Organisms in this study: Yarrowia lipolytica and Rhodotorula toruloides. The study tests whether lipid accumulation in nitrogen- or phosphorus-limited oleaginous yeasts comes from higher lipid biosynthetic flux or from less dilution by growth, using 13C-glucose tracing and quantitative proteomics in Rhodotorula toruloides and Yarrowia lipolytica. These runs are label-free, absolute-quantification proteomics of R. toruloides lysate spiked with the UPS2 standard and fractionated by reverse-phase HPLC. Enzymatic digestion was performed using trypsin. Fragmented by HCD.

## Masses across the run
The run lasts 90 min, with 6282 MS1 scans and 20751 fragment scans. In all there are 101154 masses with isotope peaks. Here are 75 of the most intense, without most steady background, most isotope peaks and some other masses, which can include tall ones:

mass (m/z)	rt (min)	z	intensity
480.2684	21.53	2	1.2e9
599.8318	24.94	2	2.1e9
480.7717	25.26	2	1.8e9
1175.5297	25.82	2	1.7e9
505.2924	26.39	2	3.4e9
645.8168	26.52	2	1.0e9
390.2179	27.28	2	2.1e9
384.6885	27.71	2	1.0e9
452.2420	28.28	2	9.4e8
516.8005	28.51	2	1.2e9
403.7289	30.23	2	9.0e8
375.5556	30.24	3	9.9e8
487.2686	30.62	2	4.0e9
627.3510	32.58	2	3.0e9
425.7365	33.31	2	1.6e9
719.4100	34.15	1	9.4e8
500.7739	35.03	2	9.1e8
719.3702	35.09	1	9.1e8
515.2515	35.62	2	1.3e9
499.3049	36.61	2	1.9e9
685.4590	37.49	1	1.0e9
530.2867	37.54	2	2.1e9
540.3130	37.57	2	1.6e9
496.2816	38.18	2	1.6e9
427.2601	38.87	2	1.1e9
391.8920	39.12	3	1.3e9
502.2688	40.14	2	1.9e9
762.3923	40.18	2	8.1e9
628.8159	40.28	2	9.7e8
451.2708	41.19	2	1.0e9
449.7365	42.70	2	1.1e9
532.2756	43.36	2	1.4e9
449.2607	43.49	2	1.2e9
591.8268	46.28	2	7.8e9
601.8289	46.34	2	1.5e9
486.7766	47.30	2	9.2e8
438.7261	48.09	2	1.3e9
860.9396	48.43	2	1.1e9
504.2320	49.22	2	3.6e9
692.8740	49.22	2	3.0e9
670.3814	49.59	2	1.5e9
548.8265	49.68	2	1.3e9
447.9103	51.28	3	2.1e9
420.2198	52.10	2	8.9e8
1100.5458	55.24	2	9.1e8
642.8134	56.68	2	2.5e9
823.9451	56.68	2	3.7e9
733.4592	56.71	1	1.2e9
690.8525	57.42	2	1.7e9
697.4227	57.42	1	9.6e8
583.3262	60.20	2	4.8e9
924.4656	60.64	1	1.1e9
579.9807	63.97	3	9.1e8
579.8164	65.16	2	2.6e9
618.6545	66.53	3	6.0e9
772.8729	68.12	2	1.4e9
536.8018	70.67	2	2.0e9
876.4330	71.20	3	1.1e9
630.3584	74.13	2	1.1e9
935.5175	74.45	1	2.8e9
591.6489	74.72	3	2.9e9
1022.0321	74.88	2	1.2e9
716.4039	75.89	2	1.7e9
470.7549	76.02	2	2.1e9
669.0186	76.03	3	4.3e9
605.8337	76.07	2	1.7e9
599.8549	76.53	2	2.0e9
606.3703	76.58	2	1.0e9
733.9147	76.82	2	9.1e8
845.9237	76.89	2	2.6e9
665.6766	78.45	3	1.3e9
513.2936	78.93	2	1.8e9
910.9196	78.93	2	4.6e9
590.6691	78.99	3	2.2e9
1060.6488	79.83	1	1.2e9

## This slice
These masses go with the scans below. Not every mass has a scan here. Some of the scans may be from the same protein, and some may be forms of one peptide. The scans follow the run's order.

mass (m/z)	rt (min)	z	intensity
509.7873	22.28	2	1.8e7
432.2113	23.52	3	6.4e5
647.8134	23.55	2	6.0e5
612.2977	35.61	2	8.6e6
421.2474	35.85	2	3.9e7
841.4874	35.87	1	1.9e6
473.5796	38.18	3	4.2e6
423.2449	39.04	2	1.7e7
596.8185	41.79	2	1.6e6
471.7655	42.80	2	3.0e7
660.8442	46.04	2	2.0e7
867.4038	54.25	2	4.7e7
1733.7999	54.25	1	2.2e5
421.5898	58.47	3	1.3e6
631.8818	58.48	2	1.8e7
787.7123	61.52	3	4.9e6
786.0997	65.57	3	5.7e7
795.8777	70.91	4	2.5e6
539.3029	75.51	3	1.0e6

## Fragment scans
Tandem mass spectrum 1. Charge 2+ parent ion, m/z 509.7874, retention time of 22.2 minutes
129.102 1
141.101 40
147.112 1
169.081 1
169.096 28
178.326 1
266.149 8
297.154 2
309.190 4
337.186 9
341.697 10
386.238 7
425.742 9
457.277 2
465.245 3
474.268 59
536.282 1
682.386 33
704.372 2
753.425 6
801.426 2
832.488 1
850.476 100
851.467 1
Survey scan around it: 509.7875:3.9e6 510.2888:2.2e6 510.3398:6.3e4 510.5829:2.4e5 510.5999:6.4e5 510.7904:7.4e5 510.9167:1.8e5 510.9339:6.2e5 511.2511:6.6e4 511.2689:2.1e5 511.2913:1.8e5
Peak assignments:
y1-H2O: 129.102
a2: 141.101
y1: 147.112
b2: 169.096
b3: 266.149
internal APQ: 297.154
a4: 309.190
b4: 337.186
y7^2: 341.697
y4: 386.238
y9^2: 425.742
y5: 457.277
internal PAPQA: 465.245
y10^2: 474.268
internal PQAPAA: 536.282
y7: 682.386
y8: 753.425
b9: 801.426
y9: 850.476
Likeliest peptide: APPAPQAPAAK
Estimated probability: 0.99
Protein: P-loop containing nucleoside triphosphate hydrolase protein (AAT19DRAFT_15801, A0A2T0A4V6)

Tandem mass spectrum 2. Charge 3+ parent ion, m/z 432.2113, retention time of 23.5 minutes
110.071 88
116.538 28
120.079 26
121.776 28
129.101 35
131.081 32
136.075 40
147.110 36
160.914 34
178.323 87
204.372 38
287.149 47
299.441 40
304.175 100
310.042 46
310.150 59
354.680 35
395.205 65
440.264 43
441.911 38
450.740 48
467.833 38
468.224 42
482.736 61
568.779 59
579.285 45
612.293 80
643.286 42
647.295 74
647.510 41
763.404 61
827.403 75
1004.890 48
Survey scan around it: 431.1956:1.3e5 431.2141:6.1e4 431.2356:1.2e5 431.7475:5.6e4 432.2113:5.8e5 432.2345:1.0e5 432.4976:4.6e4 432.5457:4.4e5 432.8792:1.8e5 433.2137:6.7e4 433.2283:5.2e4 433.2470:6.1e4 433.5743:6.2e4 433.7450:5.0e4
Peak assignments:
H immonium: 110.071
a2: 131.081
Y immonium: 136.075
internal TAH: 310.150
y3: 395.205
y8-CH4SO^2: 450.740
b5: 468.224
y8^2: 482.736
y10^2: 568.779
y5-CH4SO: 579.285
y11^2: 612.293
y5: 643.286
y7-CH4SO: 763.404
y7: 827.403
Likeliest peptide: ASTAHALTM(ox)GYR
Estimated probability: 0.99
Protein: FGENESH: predicted gene_17.15 protein (FGENESH: predicted gene_17.15, A0A0K3CVH3)

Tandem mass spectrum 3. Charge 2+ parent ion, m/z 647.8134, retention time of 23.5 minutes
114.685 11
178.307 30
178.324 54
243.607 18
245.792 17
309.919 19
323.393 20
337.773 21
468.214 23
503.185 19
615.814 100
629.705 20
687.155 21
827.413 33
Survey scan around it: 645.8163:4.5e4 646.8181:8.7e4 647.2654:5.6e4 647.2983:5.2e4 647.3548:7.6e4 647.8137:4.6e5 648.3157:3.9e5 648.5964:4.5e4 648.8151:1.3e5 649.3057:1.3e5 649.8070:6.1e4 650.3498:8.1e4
Peak assignments:
b5: 468.214
precursor-CH4SO^2: 615.814
y7: 827.413
Likeliest peptide: ASTAHALTM(ox)GYR
Estimated probability: 0.60
Protein: FGENESH: predicted gene_17.15 protein (FGENESH: predicted gene_17.15, A0A0K3CVH3), if the peptide is right

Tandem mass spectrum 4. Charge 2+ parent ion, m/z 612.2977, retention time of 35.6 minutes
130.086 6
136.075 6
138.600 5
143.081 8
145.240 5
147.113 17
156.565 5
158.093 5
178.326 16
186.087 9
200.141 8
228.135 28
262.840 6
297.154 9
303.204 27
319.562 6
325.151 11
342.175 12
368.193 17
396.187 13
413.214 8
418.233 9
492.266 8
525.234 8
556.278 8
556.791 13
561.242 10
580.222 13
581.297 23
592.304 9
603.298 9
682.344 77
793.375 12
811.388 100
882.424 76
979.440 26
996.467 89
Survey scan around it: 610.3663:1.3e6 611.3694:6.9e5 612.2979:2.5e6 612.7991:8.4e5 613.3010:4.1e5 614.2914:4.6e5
Peak assignments:
y1-NH3: 130.086
Y immonium: 136.075
y1: 147.113
internal NA-CO: 158.093
internal NA: 186.087
a3: 200.141
b3: 228.135
y3: 303.204
b4-NH3: 325.151
b4: 342.175
b5-NH3: 396.187
b5: 413.214
y4: 418.233
b6-NH3: 525.234
y5: 581.297
precursor-H2O^2: 603.298
y6: 682.344
y7-H2O: 793.375
y7: 811.388
y8: 882.424
y9-NH3: 979.440
y9: 996.467
Likeliest peptide: GGLNAETYDGVK
Estimated probability: 0.99
Protein: Uncharacterized protein (FGENESH: predicted gene_17.24, A0A0K3CS32)

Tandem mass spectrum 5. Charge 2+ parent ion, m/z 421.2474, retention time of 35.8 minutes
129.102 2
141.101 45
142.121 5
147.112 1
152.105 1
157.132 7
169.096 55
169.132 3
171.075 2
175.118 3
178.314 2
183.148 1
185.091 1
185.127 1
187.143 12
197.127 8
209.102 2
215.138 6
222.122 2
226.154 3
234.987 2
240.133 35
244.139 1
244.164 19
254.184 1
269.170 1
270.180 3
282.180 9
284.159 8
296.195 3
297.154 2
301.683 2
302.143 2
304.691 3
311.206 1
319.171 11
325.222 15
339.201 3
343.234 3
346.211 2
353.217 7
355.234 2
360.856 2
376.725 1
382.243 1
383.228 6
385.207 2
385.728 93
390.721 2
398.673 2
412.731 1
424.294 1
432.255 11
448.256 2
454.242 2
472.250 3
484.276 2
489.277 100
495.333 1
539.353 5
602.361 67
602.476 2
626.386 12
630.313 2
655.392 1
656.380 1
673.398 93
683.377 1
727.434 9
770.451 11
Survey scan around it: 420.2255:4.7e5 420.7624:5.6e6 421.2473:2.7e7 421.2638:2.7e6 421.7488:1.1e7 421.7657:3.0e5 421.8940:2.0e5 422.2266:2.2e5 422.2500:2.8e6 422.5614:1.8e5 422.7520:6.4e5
Peak assignments:
a2: 141.101
internal AI-CO: 157.132
b2: 169.096
y1: 175.118
internal AI: 185.127
b3-H2O: 222.122
b3: 240.133
y2-H2O: 244.139
internal PAI: 282.180
y6^2: 301.683
y3-NH3: 302.143
y3: 319.171
a4: 325.222
internal PAIG: 339.201
b4: 353.217
internal AIGL: 355.234
y8-H2O^2: 376.725
y8^2: 385.728
precursor-NH3^2: 412.731
y4: 432.255
y5-NH3: 472.250
y5: 489.277
y6: 602.361
y7-H2O: 655.392
y7: 673.398
y8: 770.451
Likeliest peptide: APAIGLGSR
Estimated probability: 0.99
Protein: P-loop containing nucleoside triphosphate hydrolase protein (AAT19DRAFT_15801, A0A2T0A4V6)
Another precursor seems to contribute: ITSPVVPK (2+), giving y1 147.112, b2 215.138, y2 244.164, y3 343.234, y5 539.353, y6 626.386, y7 727.434

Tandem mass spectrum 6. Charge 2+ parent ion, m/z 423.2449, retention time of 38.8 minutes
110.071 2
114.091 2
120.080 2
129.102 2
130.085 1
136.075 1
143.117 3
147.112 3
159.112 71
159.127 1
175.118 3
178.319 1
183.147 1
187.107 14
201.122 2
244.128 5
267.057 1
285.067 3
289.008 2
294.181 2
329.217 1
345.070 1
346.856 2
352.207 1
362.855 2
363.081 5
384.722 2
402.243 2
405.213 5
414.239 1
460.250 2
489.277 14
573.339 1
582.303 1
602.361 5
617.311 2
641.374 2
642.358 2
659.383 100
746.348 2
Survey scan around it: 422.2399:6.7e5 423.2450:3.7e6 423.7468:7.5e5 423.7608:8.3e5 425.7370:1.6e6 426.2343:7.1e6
Peak assignments:
a2: 159.112
y1: 175.118
b2: 187.107
internal LS: 201.122
b3: 244.128
y3: 402.243
precursor-H2O^2: 414.239
y4: 489.277
y5: 602.361
y6-H2O: 641.374
y6-NH3: 642.358
y6: 659.383
Likeliest peptide: SVGLSNLR
Estimated probability: 0.99
Protein: P-loop containing nucleoside triphosphate hydrolase protein (AAT19DRAFT_15801, A0A2T0A4V6)

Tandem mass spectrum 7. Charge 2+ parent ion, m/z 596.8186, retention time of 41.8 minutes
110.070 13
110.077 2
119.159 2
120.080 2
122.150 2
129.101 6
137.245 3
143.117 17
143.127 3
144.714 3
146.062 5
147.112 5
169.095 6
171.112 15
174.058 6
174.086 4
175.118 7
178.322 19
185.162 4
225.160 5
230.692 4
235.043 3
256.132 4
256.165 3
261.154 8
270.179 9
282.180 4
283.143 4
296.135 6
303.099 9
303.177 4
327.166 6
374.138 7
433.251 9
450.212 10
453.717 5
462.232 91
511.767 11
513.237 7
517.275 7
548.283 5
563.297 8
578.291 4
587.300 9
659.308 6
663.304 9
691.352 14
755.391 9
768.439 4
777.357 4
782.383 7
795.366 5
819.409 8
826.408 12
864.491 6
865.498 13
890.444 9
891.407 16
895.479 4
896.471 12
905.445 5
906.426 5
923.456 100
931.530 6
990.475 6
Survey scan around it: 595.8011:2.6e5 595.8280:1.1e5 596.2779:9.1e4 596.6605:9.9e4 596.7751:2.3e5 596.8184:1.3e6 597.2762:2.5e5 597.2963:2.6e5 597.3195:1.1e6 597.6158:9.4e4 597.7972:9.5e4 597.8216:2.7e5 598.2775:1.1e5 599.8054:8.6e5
Peak assignments:
H immonium: 110.070
y1-H2O: 129.101
a2: 143.117
y1: 147.112
internal PA: 169.095
b2: 171.112
y2: 261.154
b3: 270.179
internal PAL: 282.180
y8-NH3^2: 453.717
y8^2: 462.232
y9^2: 511.767
y4: 513.237
internal PALEH: 548.283
internal PALEHD: 663.304
y7: 826.408
y8-H2O: 905.445
y8-NH3: 906.426
y8: 923.456
Likeliest peptide: GLVPALEHDNK
Estimated probability: 0.90
Protein: Glutathione-S-transferase (AAT19DRAFT_16750, A0A2T0A4G8)

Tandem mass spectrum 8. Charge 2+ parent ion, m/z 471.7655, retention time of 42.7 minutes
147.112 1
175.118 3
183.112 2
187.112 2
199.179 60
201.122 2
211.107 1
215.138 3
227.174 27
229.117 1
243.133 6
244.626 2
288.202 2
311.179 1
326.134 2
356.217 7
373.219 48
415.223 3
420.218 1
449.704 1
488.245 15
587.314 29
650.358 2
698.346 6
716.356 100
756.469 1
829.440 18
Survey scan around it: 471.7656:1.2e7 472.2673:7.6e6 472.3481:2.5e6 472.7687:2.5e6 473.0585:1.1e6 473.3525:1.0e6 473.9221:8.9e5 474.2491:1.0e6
Peak assignments:
y1: 175.118
a2: 199.179
internal EV-CO: 201.122
internal EV-H2O: 211.107
internal LE-CO: 215.138
b2: 227.174
internal EV: 229.117
internal LE: 243.133
y4^2: 244.626
b3: 356.217
y3: 373.219
y7^2: 415.223
y4: 488.245
y5: 587.314
y6-H2O: 698.346
y6: 716.356
y7: 829.440
Likeliest peptide: LLEVDPTR
Estimated probability: 0.99
Protein: P-loop containing nucleoside triphosphate hydrolase protein (AAT19DRAFT_15801, A0A2T0A4V6)

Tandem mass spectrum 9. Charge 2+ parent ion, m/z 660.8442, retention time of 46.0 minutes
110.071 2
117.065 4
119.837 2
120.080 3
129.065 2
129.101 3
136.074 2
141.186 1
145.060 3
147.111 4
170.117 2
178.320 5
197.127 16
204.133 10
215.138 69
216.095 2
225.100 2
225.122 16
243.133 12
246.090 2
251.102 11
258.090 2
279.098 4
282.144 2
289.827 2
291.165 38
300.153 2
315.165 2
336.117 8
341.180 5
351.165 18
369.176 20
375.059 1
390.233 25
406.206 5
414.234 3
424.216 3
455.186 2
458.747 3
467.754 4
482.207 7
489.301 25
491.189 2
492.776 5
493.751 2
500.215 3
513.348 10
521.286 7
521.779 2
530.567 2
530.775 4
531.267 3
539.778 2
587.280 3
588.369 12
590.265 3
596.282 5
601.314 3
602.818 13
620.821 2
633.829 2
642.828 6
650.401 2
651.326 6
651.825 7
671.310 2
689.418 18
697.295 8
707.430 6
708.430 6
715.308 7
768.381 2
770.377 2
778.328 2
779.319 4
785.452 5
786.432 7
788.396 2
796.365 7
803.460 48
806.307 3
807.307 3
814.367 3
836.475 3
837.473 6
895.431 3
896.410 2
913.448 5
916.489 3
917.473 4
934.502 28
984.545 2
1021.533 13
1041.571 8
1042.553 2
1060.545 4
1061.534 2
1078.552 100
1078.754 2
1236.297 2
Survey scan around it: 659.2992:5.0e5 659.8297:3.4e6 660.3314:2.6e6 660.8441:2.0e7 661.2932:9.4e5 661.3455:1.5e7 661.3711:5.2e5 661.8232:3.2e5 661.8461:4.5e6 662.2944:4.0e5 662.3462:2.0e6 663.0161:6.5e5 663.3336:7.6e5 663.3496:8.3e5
Peak assignments:
internal GS-CO: 117.065
y1-H2O: 129.101
internal GS: 145.060
y1: 147.111
y2: 204.133
a2: 215.138
internal NT: 216.095
b2-H2O: 225.122
b2: 243.133
internal MN: 246.090
b3-H2O: 282.144
y3: 291.165
b3: 300.153
internal NTV: 315.165
b4-H2O: 369.176
y4: 390.233
internal NTVV: 414.234
y9-H2O^2: 458.747
y9^2: 467.754
y5: 489.301
b5-H2O: 500.215
y11-H2O^2: 530.775
y11-NH3^2: 531.267
y11^2: 539.778
y6: 588.369
y7: 689.418
b7-H2O: 715.308
y8-H2O: 785.452
y8-NH3: 786.432
y8: 803.460
b8-H2O: 814.367
b9-H2O: 913.448
y9-H2O: 916.489
y9-NH3: 917.473
y9: 934.502
y10: 1021.533
y11-H2O: 1060.545
y11-NH3: 1061.534
y11: 1078.552
Likeliest peptide: EIGSMNTVVVSGK
Estimated probability: 0.99
Protein: BY PROTMAP: gi|472583678|gb|EMS21302.1| pentafunctional AROM polypeptide [Rhodosporidium toruloides NP11] gi|647403278|emb|CDR49420.1| RHTO0S26e01376g1_1 [Rhodosporidium toruloides] (FGENESH: predicted gene_4.183, A0A0K3CH78)

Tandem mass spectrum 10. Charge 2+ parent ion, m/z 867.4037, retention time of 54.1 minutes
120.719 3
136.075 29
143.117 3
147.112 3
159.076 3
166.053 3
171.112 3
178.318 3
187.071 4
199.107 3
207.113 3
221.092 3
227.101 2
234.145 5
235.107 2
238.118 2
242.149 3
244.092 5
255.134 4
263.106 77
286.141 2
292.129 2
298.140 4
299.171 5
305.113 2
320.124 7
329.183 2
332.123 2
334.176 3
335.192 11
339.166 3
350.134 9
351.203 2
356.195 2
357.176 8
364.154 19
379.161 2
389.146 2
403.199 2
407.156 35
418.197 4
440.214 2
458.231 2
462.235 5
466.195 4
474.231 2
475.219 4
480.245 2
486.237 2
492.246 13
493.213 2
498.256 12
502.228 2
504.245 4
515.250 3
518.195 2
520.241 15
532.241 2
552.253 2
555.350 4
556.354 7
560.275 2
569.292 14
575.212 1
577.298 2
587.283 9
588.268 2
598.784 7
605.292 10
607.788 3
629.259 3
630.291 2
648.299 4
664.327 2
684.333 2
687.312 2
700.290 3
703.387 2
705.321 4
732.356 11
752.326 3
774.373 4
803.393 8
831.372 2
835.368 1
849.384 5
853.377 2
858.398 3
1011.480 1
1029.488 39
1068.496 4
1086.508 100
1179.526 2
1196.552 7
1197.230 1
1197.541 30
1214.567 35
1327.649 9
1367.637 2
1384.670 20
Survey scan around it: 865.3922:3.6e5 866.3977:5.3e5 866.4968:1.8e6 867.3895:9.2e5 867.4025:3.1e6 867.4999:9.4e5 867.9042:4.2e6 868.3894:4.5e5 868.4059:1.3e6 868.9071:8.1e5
Peak assignments:
Y immonium: 136.075
internal GL-CO: 143.117
y1: 147.112
a2: 159.076
internal GL: 171.112
b2: 187.071
internal PE-CO: 199.107
internal AY-CO: 207.113
internal YG: 221.092
internal PE: 227.101
y2: 234.145
internal AY: 235.107
internal LQ: 242.149
internal AYG: 292.129
internal PEA: 298.140
internal GLQ: 299.171
b3-H2O: 332.123
internal YGL: 334.176
y3: 335.192
b3: 350.134
internal GLQG: 356.195
a4: 379.161
b4-H2O: 389.146
b4: 407.156
internal YGLQ: 462.235
y4-H2O: 480.245
a5: 492.246
y4: 498.256
b5-H2O: 502.228
y9^2: 515.250
b5: 520.241
internal PEAYA: 532.241
y5: 569.292
y11-H2O^2: 598.784
y11^2: 607.788
b6-H2O: 630.291
b6: 648.299
y12^2: 664.327
y13-NH3^2: 684.333
b7-H2O: 687.312
b7: 705.321
y6: 732.356
y14^2: 774.373
y7: 803.393
precursor-H2O^2: 858.398
y9-H2O: 1011.480
y9: 1029.488
y10-H2O: 1068.496
y10: 1086.508
y11-H2O: 1196.552
y11-NH3: 1197.541
y11: 1214.567
y12: 1327.649
y13-NH3: 1367.637
y13: 1384.670
Likeliest peptide: DAYGLQGPEAYAYTSK
Estimated probability: 0.99
Protein: P-loop containing nucleoside triphosphate hydrolase protein (AAT19DRAFT_15801, A0A2T0A4V6)

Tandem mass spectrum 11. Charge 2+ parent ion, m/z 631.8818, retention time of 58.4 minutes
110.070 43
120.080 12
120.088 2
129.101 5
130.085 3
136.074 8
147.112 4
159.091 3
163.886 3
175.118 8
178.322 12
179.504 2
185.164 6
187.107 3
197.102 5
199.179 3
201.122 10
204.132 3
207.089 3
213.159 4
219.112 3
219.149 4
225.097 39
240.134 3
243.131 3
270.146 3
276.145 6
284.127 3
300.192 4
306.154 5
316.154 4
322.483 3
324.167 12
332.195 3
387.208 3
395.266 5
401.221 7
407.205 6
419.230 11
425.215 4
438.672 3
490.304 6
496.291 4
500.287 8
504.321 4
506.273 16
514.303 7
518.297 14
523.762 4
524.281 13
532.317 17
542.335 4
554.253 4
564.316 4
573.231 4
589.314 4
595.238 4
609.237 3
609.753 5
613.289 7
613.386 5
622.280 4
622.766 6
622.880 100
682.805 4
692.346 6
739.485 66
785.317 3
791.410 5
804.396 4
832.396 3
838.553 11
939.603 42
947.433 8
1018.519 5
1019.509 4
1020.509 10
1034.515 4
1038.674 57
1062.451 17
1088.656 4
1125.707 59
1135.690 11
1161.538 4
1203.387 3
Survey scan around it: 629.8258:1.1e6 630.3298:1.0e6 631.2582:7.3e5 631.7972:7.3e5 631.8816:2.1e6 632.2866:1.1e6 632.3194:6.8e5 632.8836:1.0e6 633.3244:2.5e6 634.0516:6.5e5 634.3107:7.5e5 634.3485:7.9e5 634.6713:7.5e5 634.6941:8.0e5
Peak assignments:
H immonium: 110.070
y1: 175.118
internal SV: 187.107
a2: 197.102
internal VT: 201.122
b2-H2O: 207.089
b2: 225.097
internal VTV: 300.192
b3-H2O: 306.154
b3: 324.167
b4-H2O: 407.205
b4: 425.215
a5: 496.291
b5-H2O: 506.273
b5: 524.281
precursor-H2O^2: 622.880
y6: 739.485
y7: 838.553
y8: 939.603
y9: 1038.674
b10: 1088.656
y10: 1125.707
Likeliest peptide: HSVTVPQILIR
Estimated probability: 0.99
Protein: FGENESH: predicted gene_17.15 protein (FGENESH: predicted gene_17.15, A0A0K3CVH3)

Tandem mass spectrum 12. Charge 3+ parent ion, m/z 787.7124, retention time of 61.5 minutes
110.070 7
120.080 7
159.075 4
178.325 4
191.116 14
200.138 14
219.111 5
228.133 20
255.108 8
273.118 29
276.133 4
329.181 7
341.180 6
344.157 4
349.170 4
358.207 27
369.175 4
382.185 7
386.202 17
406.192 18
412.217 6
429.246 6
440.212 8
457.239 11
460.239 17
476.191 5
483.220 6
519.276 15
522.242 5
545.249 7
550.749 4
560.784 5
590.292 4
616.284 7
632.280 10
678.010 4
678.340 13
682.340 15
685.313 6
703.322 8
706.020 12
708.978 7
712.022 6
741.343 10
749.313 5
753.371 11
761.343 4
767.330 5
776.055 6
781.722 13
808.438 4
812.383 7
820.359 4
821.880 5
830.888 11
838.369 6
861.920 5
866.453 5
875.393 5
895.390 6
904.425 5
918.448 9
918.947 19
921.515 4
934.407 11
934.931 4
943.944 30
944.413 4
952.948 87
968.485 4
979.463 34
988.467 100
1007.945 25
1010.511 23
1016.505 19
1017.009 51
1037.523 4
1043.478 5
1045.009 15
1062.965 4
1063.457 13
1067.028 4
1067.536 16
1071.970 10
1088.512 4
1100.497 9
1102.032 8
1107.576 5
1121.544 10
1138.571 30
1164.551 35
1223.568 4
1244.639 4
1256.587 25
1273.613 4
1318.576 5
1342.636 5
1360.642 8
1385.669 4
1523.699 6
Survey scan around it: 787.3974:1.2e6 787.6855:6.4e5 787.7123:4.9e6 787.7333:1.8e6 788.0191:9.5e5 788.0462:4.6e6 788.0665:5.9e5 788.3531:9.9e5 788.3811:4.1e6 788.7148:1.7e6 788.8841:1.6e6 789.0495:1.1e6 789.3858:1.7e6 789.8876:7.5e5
Peak assignments:
F immonium: 120.080
b2: 159.075
y6: 741.343
precursor-H2O^3: 781.722
y7: 812.383
y8: 968.485
y21^2: 1102.032
y12-H2O: 1342.636
y12: 1360.642
Likeliest peptide: SAAGIASNETVAFSSRAELLVSK with an iron(III) ion in place of three protons (+52.911 Da); the site is not settled
Estimated probability: 0.35
Protein: P-loop containing nucleoside triphosphate hydrolase protein (AAT19DRAFT_15801, A0A2T0A4V6), if the peptide is right

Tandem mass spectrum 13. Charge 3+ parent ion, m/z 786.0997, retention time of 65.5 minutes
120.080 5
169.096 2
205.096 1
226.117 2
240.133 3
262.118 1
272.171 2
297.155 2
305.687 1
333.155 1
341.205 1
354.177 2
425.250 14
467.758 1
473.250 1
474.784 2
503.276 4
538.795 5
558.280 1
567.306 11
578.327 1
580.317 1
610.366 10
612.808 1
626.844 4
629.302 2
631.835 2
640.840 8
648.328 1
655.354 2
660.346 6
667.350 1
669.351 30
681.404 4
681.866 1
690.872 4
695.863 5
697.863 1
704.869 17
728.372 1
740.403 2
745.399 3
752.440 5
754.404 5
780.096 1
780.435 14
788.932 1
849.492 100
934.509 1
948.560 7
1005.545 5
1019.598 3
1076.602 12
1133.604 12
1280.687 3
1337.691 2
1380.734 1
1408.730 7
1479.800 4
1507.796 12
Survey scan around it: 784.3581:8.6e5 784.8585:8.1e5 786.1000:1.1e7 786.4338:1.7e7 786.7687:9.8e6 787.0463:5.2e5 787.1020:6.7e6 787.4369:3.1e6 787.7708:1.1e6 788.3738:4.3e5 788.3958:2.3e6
Peak assignments:
F immonium: 120.080
internal PA: 169.096
internal GF: 205.096
internal PQ: 226.117
internal PAA: 240.133
internal GFG: 262.118
y2: 272.171
internal PGAA: 297.155
y6^2: 305.687
internal AGFG: 333.155
y7^2: 341.205
internal PGAAG: 354.177
y9^2: 425.250
b9^2: 467.758
y10^2: 474.784
b10^2: 503.276
b11^2: 538.795
b12^2: 567.306
b5: 580.317
y6: 610.366
b13-H2O^2: 631.835
b13^2: 640.840
b14-H2O^2: 660.346
b6: 667.350
b14^2: 669.351
y7: 681.404
b15-H2O^2: 695.863
b15^2: 704.869
y17^2: 740.403
b16-H2O^2: 745.399
y8: 752.440
b16^2: 754.404
precursor-H2O^3: 780.096
b7: 780.435
y18^2: 788.932
y9: 849.492
b9: 934.509
y10: 948.560
b10: 1005.545
y11: 1019.598
b12: 1133.604
b14: 1337.691
a15: 1380.734
b15: 1408.730
y17: 1479.800
b16: 1507.796
Likeliest peptide: RPTPQSLPGAAGFGAVPAAPAGIPR
Estimated probability: 0.99
Protein: P-loop containing nucleoside triphosphate hydrolase protein (AAT19DRAFT_15801, A0A2T0A4V6)

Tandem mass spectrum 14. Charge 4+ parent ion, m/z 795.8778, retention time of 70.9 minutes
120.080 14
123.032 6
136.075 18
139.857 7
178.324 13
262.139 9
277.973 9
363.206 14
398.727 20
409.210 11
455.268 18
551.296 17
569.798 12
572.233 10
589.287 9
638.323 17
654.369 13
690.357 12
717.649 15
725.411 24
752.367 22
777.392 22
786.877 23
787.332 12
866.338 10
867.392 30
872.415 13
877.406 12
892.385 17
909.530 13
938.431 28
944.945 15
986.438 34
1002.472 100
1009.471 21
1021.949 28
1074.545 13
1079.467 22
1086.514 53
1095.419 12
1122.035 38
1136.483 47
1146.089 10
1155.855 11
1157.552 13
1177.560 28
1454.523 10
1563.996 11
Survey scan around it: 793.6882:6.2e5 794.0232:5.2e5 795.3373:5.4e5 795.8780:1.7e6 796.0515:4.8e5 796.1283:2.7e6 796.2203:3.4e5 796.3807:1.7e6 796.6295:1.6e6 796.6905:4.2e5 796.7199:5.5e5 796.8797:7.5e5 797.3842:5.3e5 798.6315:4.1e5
Peak assignments:
F immonium: 120.080
b7^2: 363.206
b8^2: 398.727
b9^2: 455.268
y4: 551.296
b11^2: 569.798
y11^2: 589.287
y5: 638.323
b6: 654.369
b7: 725.411
y6: 752.367
y7: 867.392
y17^2: 872.415
b26^3: 877.406
b9: 909.530
y8: 938.431
b18^2: 944.945
y18^2: 986.438
b19^2: 1002.472
y9: 1009.471
y19^2: 1021.949
y20^2: 1079.467
b21^2: 1086.514
b22^2: 1122.035
y21^2: 1136.483
b23^2: 1157.552
y11: 1177.560
Likeliest peptide: RPPGVFAALNDAC(nem)ATAHADPAAADNSFTQR
Estimated probability: 0.98
Protein: P-loop containing nucleoside triphosphate hydrolase protein (AAT19DRAFT_15801, A0A2T0A4V6)

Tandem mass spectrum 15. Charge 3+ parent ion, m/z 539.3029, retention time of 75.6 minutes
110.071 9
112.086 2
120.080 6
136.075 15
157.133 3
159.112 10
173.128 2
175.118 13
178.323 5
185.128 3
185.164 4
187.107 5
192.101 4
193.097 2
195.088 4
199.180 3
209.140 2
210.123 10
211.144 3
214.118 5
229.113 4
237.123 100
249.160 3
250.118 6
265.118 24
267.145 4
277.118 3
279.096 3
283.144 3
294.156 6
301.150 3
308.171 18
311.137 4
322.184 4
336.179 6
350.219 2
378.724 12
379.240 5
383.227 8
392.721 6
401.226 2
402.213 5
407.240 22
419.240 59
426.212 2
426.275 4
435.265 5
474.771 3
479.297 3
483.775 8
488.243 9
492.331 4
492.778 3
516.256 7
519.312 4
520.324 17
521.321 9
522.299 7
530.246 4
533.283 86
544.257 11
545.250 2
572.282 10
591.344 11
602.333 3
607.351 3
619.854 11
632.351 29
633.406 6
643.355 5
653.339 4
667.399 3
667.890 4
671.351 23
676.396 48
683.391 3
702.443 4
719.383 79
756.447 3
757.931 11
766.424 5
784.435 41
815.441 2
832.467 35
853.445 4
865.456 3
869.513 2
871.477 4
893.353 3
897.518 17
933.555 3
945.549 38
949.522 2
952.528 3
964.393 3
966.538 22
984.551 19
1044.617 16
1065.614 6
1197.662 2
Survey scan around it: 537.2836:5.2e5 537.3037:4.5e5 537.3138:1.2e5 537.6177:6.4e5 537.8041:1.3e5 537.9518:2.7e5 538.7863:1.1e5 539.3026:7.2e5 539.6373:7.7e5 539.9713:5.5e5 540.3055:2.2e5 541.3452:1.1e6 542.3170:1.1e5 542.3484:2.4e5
Peak assignments:
H immonium: 110.071
R-NH3 immonium: 112.086
F immonium: 120.080
Y immonium: 136.075
internal SV-CO: 159.112
y1: 175.118
internal SV: 187.107
internal GH: 195.088
y3^2: 210.123
internal VN: 214.118
a2: 237.123
b2: 265.118
y4^2: 267.145
internal GHV: 294.156
internal SVN: 301.150
internal IGH: 308.171
y2: 322.184
b6^2: 336.179
internal HVL: 350.219
b7^2: 392.721
y3-H2O: 401.226
y3-NH3: 402.213
internal IGHV: 407.240
y3: 419.240
b9-H2O^2: 483.775
b9^2: 492.778
y4-NH3: 516.256
y4: 533.283
b5: 572.282
y10^2: 591.344
y11^2: 619.854
y5: 632.351
a6: 643.355
b6-H2O: 653.339
b6: 671.351
y12^2: 676.396
y6: 719.383
y13^2: 757.931
b7-H2O: 766.424
b7: 784.435
y7-NH3: 815.441
y7: 832.467
b8: 897.518
y8: 945.549
b9-H2O: 966.538
b9: 984.551
y9: 1044.617
b10-H2O: 1065.614
b11: 1197.662
Likeliest peptide: TYIGHVLISVNPFR
Estimated probability: 0.99
Protein: P-loop containing nucleoside triphosphate hydrolase protein (AAT19DRAFT_15801, A0A2T0A4V6)

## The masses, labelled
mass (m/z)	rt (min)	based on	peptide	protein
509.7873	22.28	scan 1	APPAPQAPAAK	P-loop containing nucleoside triphosphate hydrolase protein (A0A2T0A4V6)
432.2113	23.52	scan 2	ASTAHALTM(ox)GYR	FGENESH: predicted gene_17.15 protein (A0A0K3CVH3)
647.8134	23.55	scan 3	ASTAHALTM(ox)GYR (uncertain)	FGENESH: predicted gene_17.15 protein (A0A0K3CVH3), if the peptide is right
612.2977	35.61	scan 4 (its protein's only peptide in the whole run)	GGLNAETYDGVK	Uncharacterized protein (A0A0K3CS32) (rests on one peptide)
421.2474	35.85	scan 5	APAIGLGSR	P-loop containing nucleoside triphosphate hydrolase protein (A0A2T0A4V6)
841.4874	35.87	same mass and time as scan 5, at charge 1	APAIGLGSR	P-loop containing nucleoside triphosphate hydrolase protein (A0A2T0A4V6)
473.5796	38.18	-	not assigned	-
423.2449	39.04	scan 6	SVGLSNLR	P-loop containing nucleoside triphosphate hydrolase protein (A0A2T0A4V6)
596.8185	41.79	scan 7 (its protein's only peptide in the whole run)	GLVPALEHDNK	Glutathione-S-transferase (A0A2T0A4G8) (rests on one peptide)
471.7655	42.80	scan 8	LLEVDPTR	P-loop containing nucleoside triphosphate hydrolase protein (A0A2T0A4V6)
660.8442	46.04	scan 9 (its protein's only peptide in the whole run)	EIGSMNTVVVSGK	BY PROTMAP: gi|472583678|gb|EMS21302.1| pentafunctional AROM polypeptide [Rhodosporidium toruloides NP11] gi|647403278|emb|CDR49420.1| RHTO0S26e01376g1_1 [Rhodosporidium toruloides] (A0A0K3CH78) (rests on one peptide)
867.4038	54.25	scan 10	DAYGLQGPEAYAYTSK	P-loop containing nucleoside triphosphate hydrolase protein (A0A2T0A4V6)
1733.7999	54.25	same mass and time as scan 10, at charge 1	DAYGLQGPEAYAYTSK	P-loop containing nucleoside triphosphate hydrolase protein (A0A2T0A4V6)
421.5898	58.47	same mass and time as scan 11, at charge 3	HSVTVPQILIR	FGENESH: predicted gene_17.15 protein (A0A0K3CVH3)
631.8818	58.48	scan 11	HSVTVPQILIR	FGENESH: predicted gene_17.15 protein (A0A0K3CVH3)
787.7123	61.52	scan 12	SAAGIASNETVAFSSRAELLVSK with an iron(III) ion in place of three protons (+52.911 Da); the site is not settled (only a guess)	P-loop containing nucleoside triphosphate hydrolase protein (A0A2T0A4V6), if the peptide is right
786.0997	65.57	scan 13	RPTPQSLPGAAGFGAVPAAPAGIPR	P-loop containing nucleoside triphosphate hydrolase protein (A0A2T0A4V6)
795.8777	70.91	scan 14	RPPGVFAALNDAC(nem)ATAHADPAAADNSFTQR	P-loop containing nucleoside triphosphate hydrolase protein (A0A2T0A4V6)
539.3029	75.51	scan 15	TYIGHVLISVNPFR	P-loop containing nucleoside triphosphate hydrolase protein (A0A2T0A4V6)

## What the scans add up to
- Scans 1, 5, 6, 8, 10, 13, 14 and 15: 8 peptides of P-loop containing nucleoside triphosphate hydrolase protein (AAT19DRAFT_15801, A0A2T0A4V6). These scans cover residues 76-89, 254-269, 341-348, 486-515, 882-889, 1005-1040 and 1184-1192 of its 1392 residues. Scan 12 may belong here too.
- Scans 2 and 11: 2 peptides of FGENESH: predicted gene_17.15 protein (FGENESH: predicted gene_17.15, A0A0K3CVH3). These scans cover residues 396-407 and 620-630 of its 676 residues. Scan 3 may belong here too.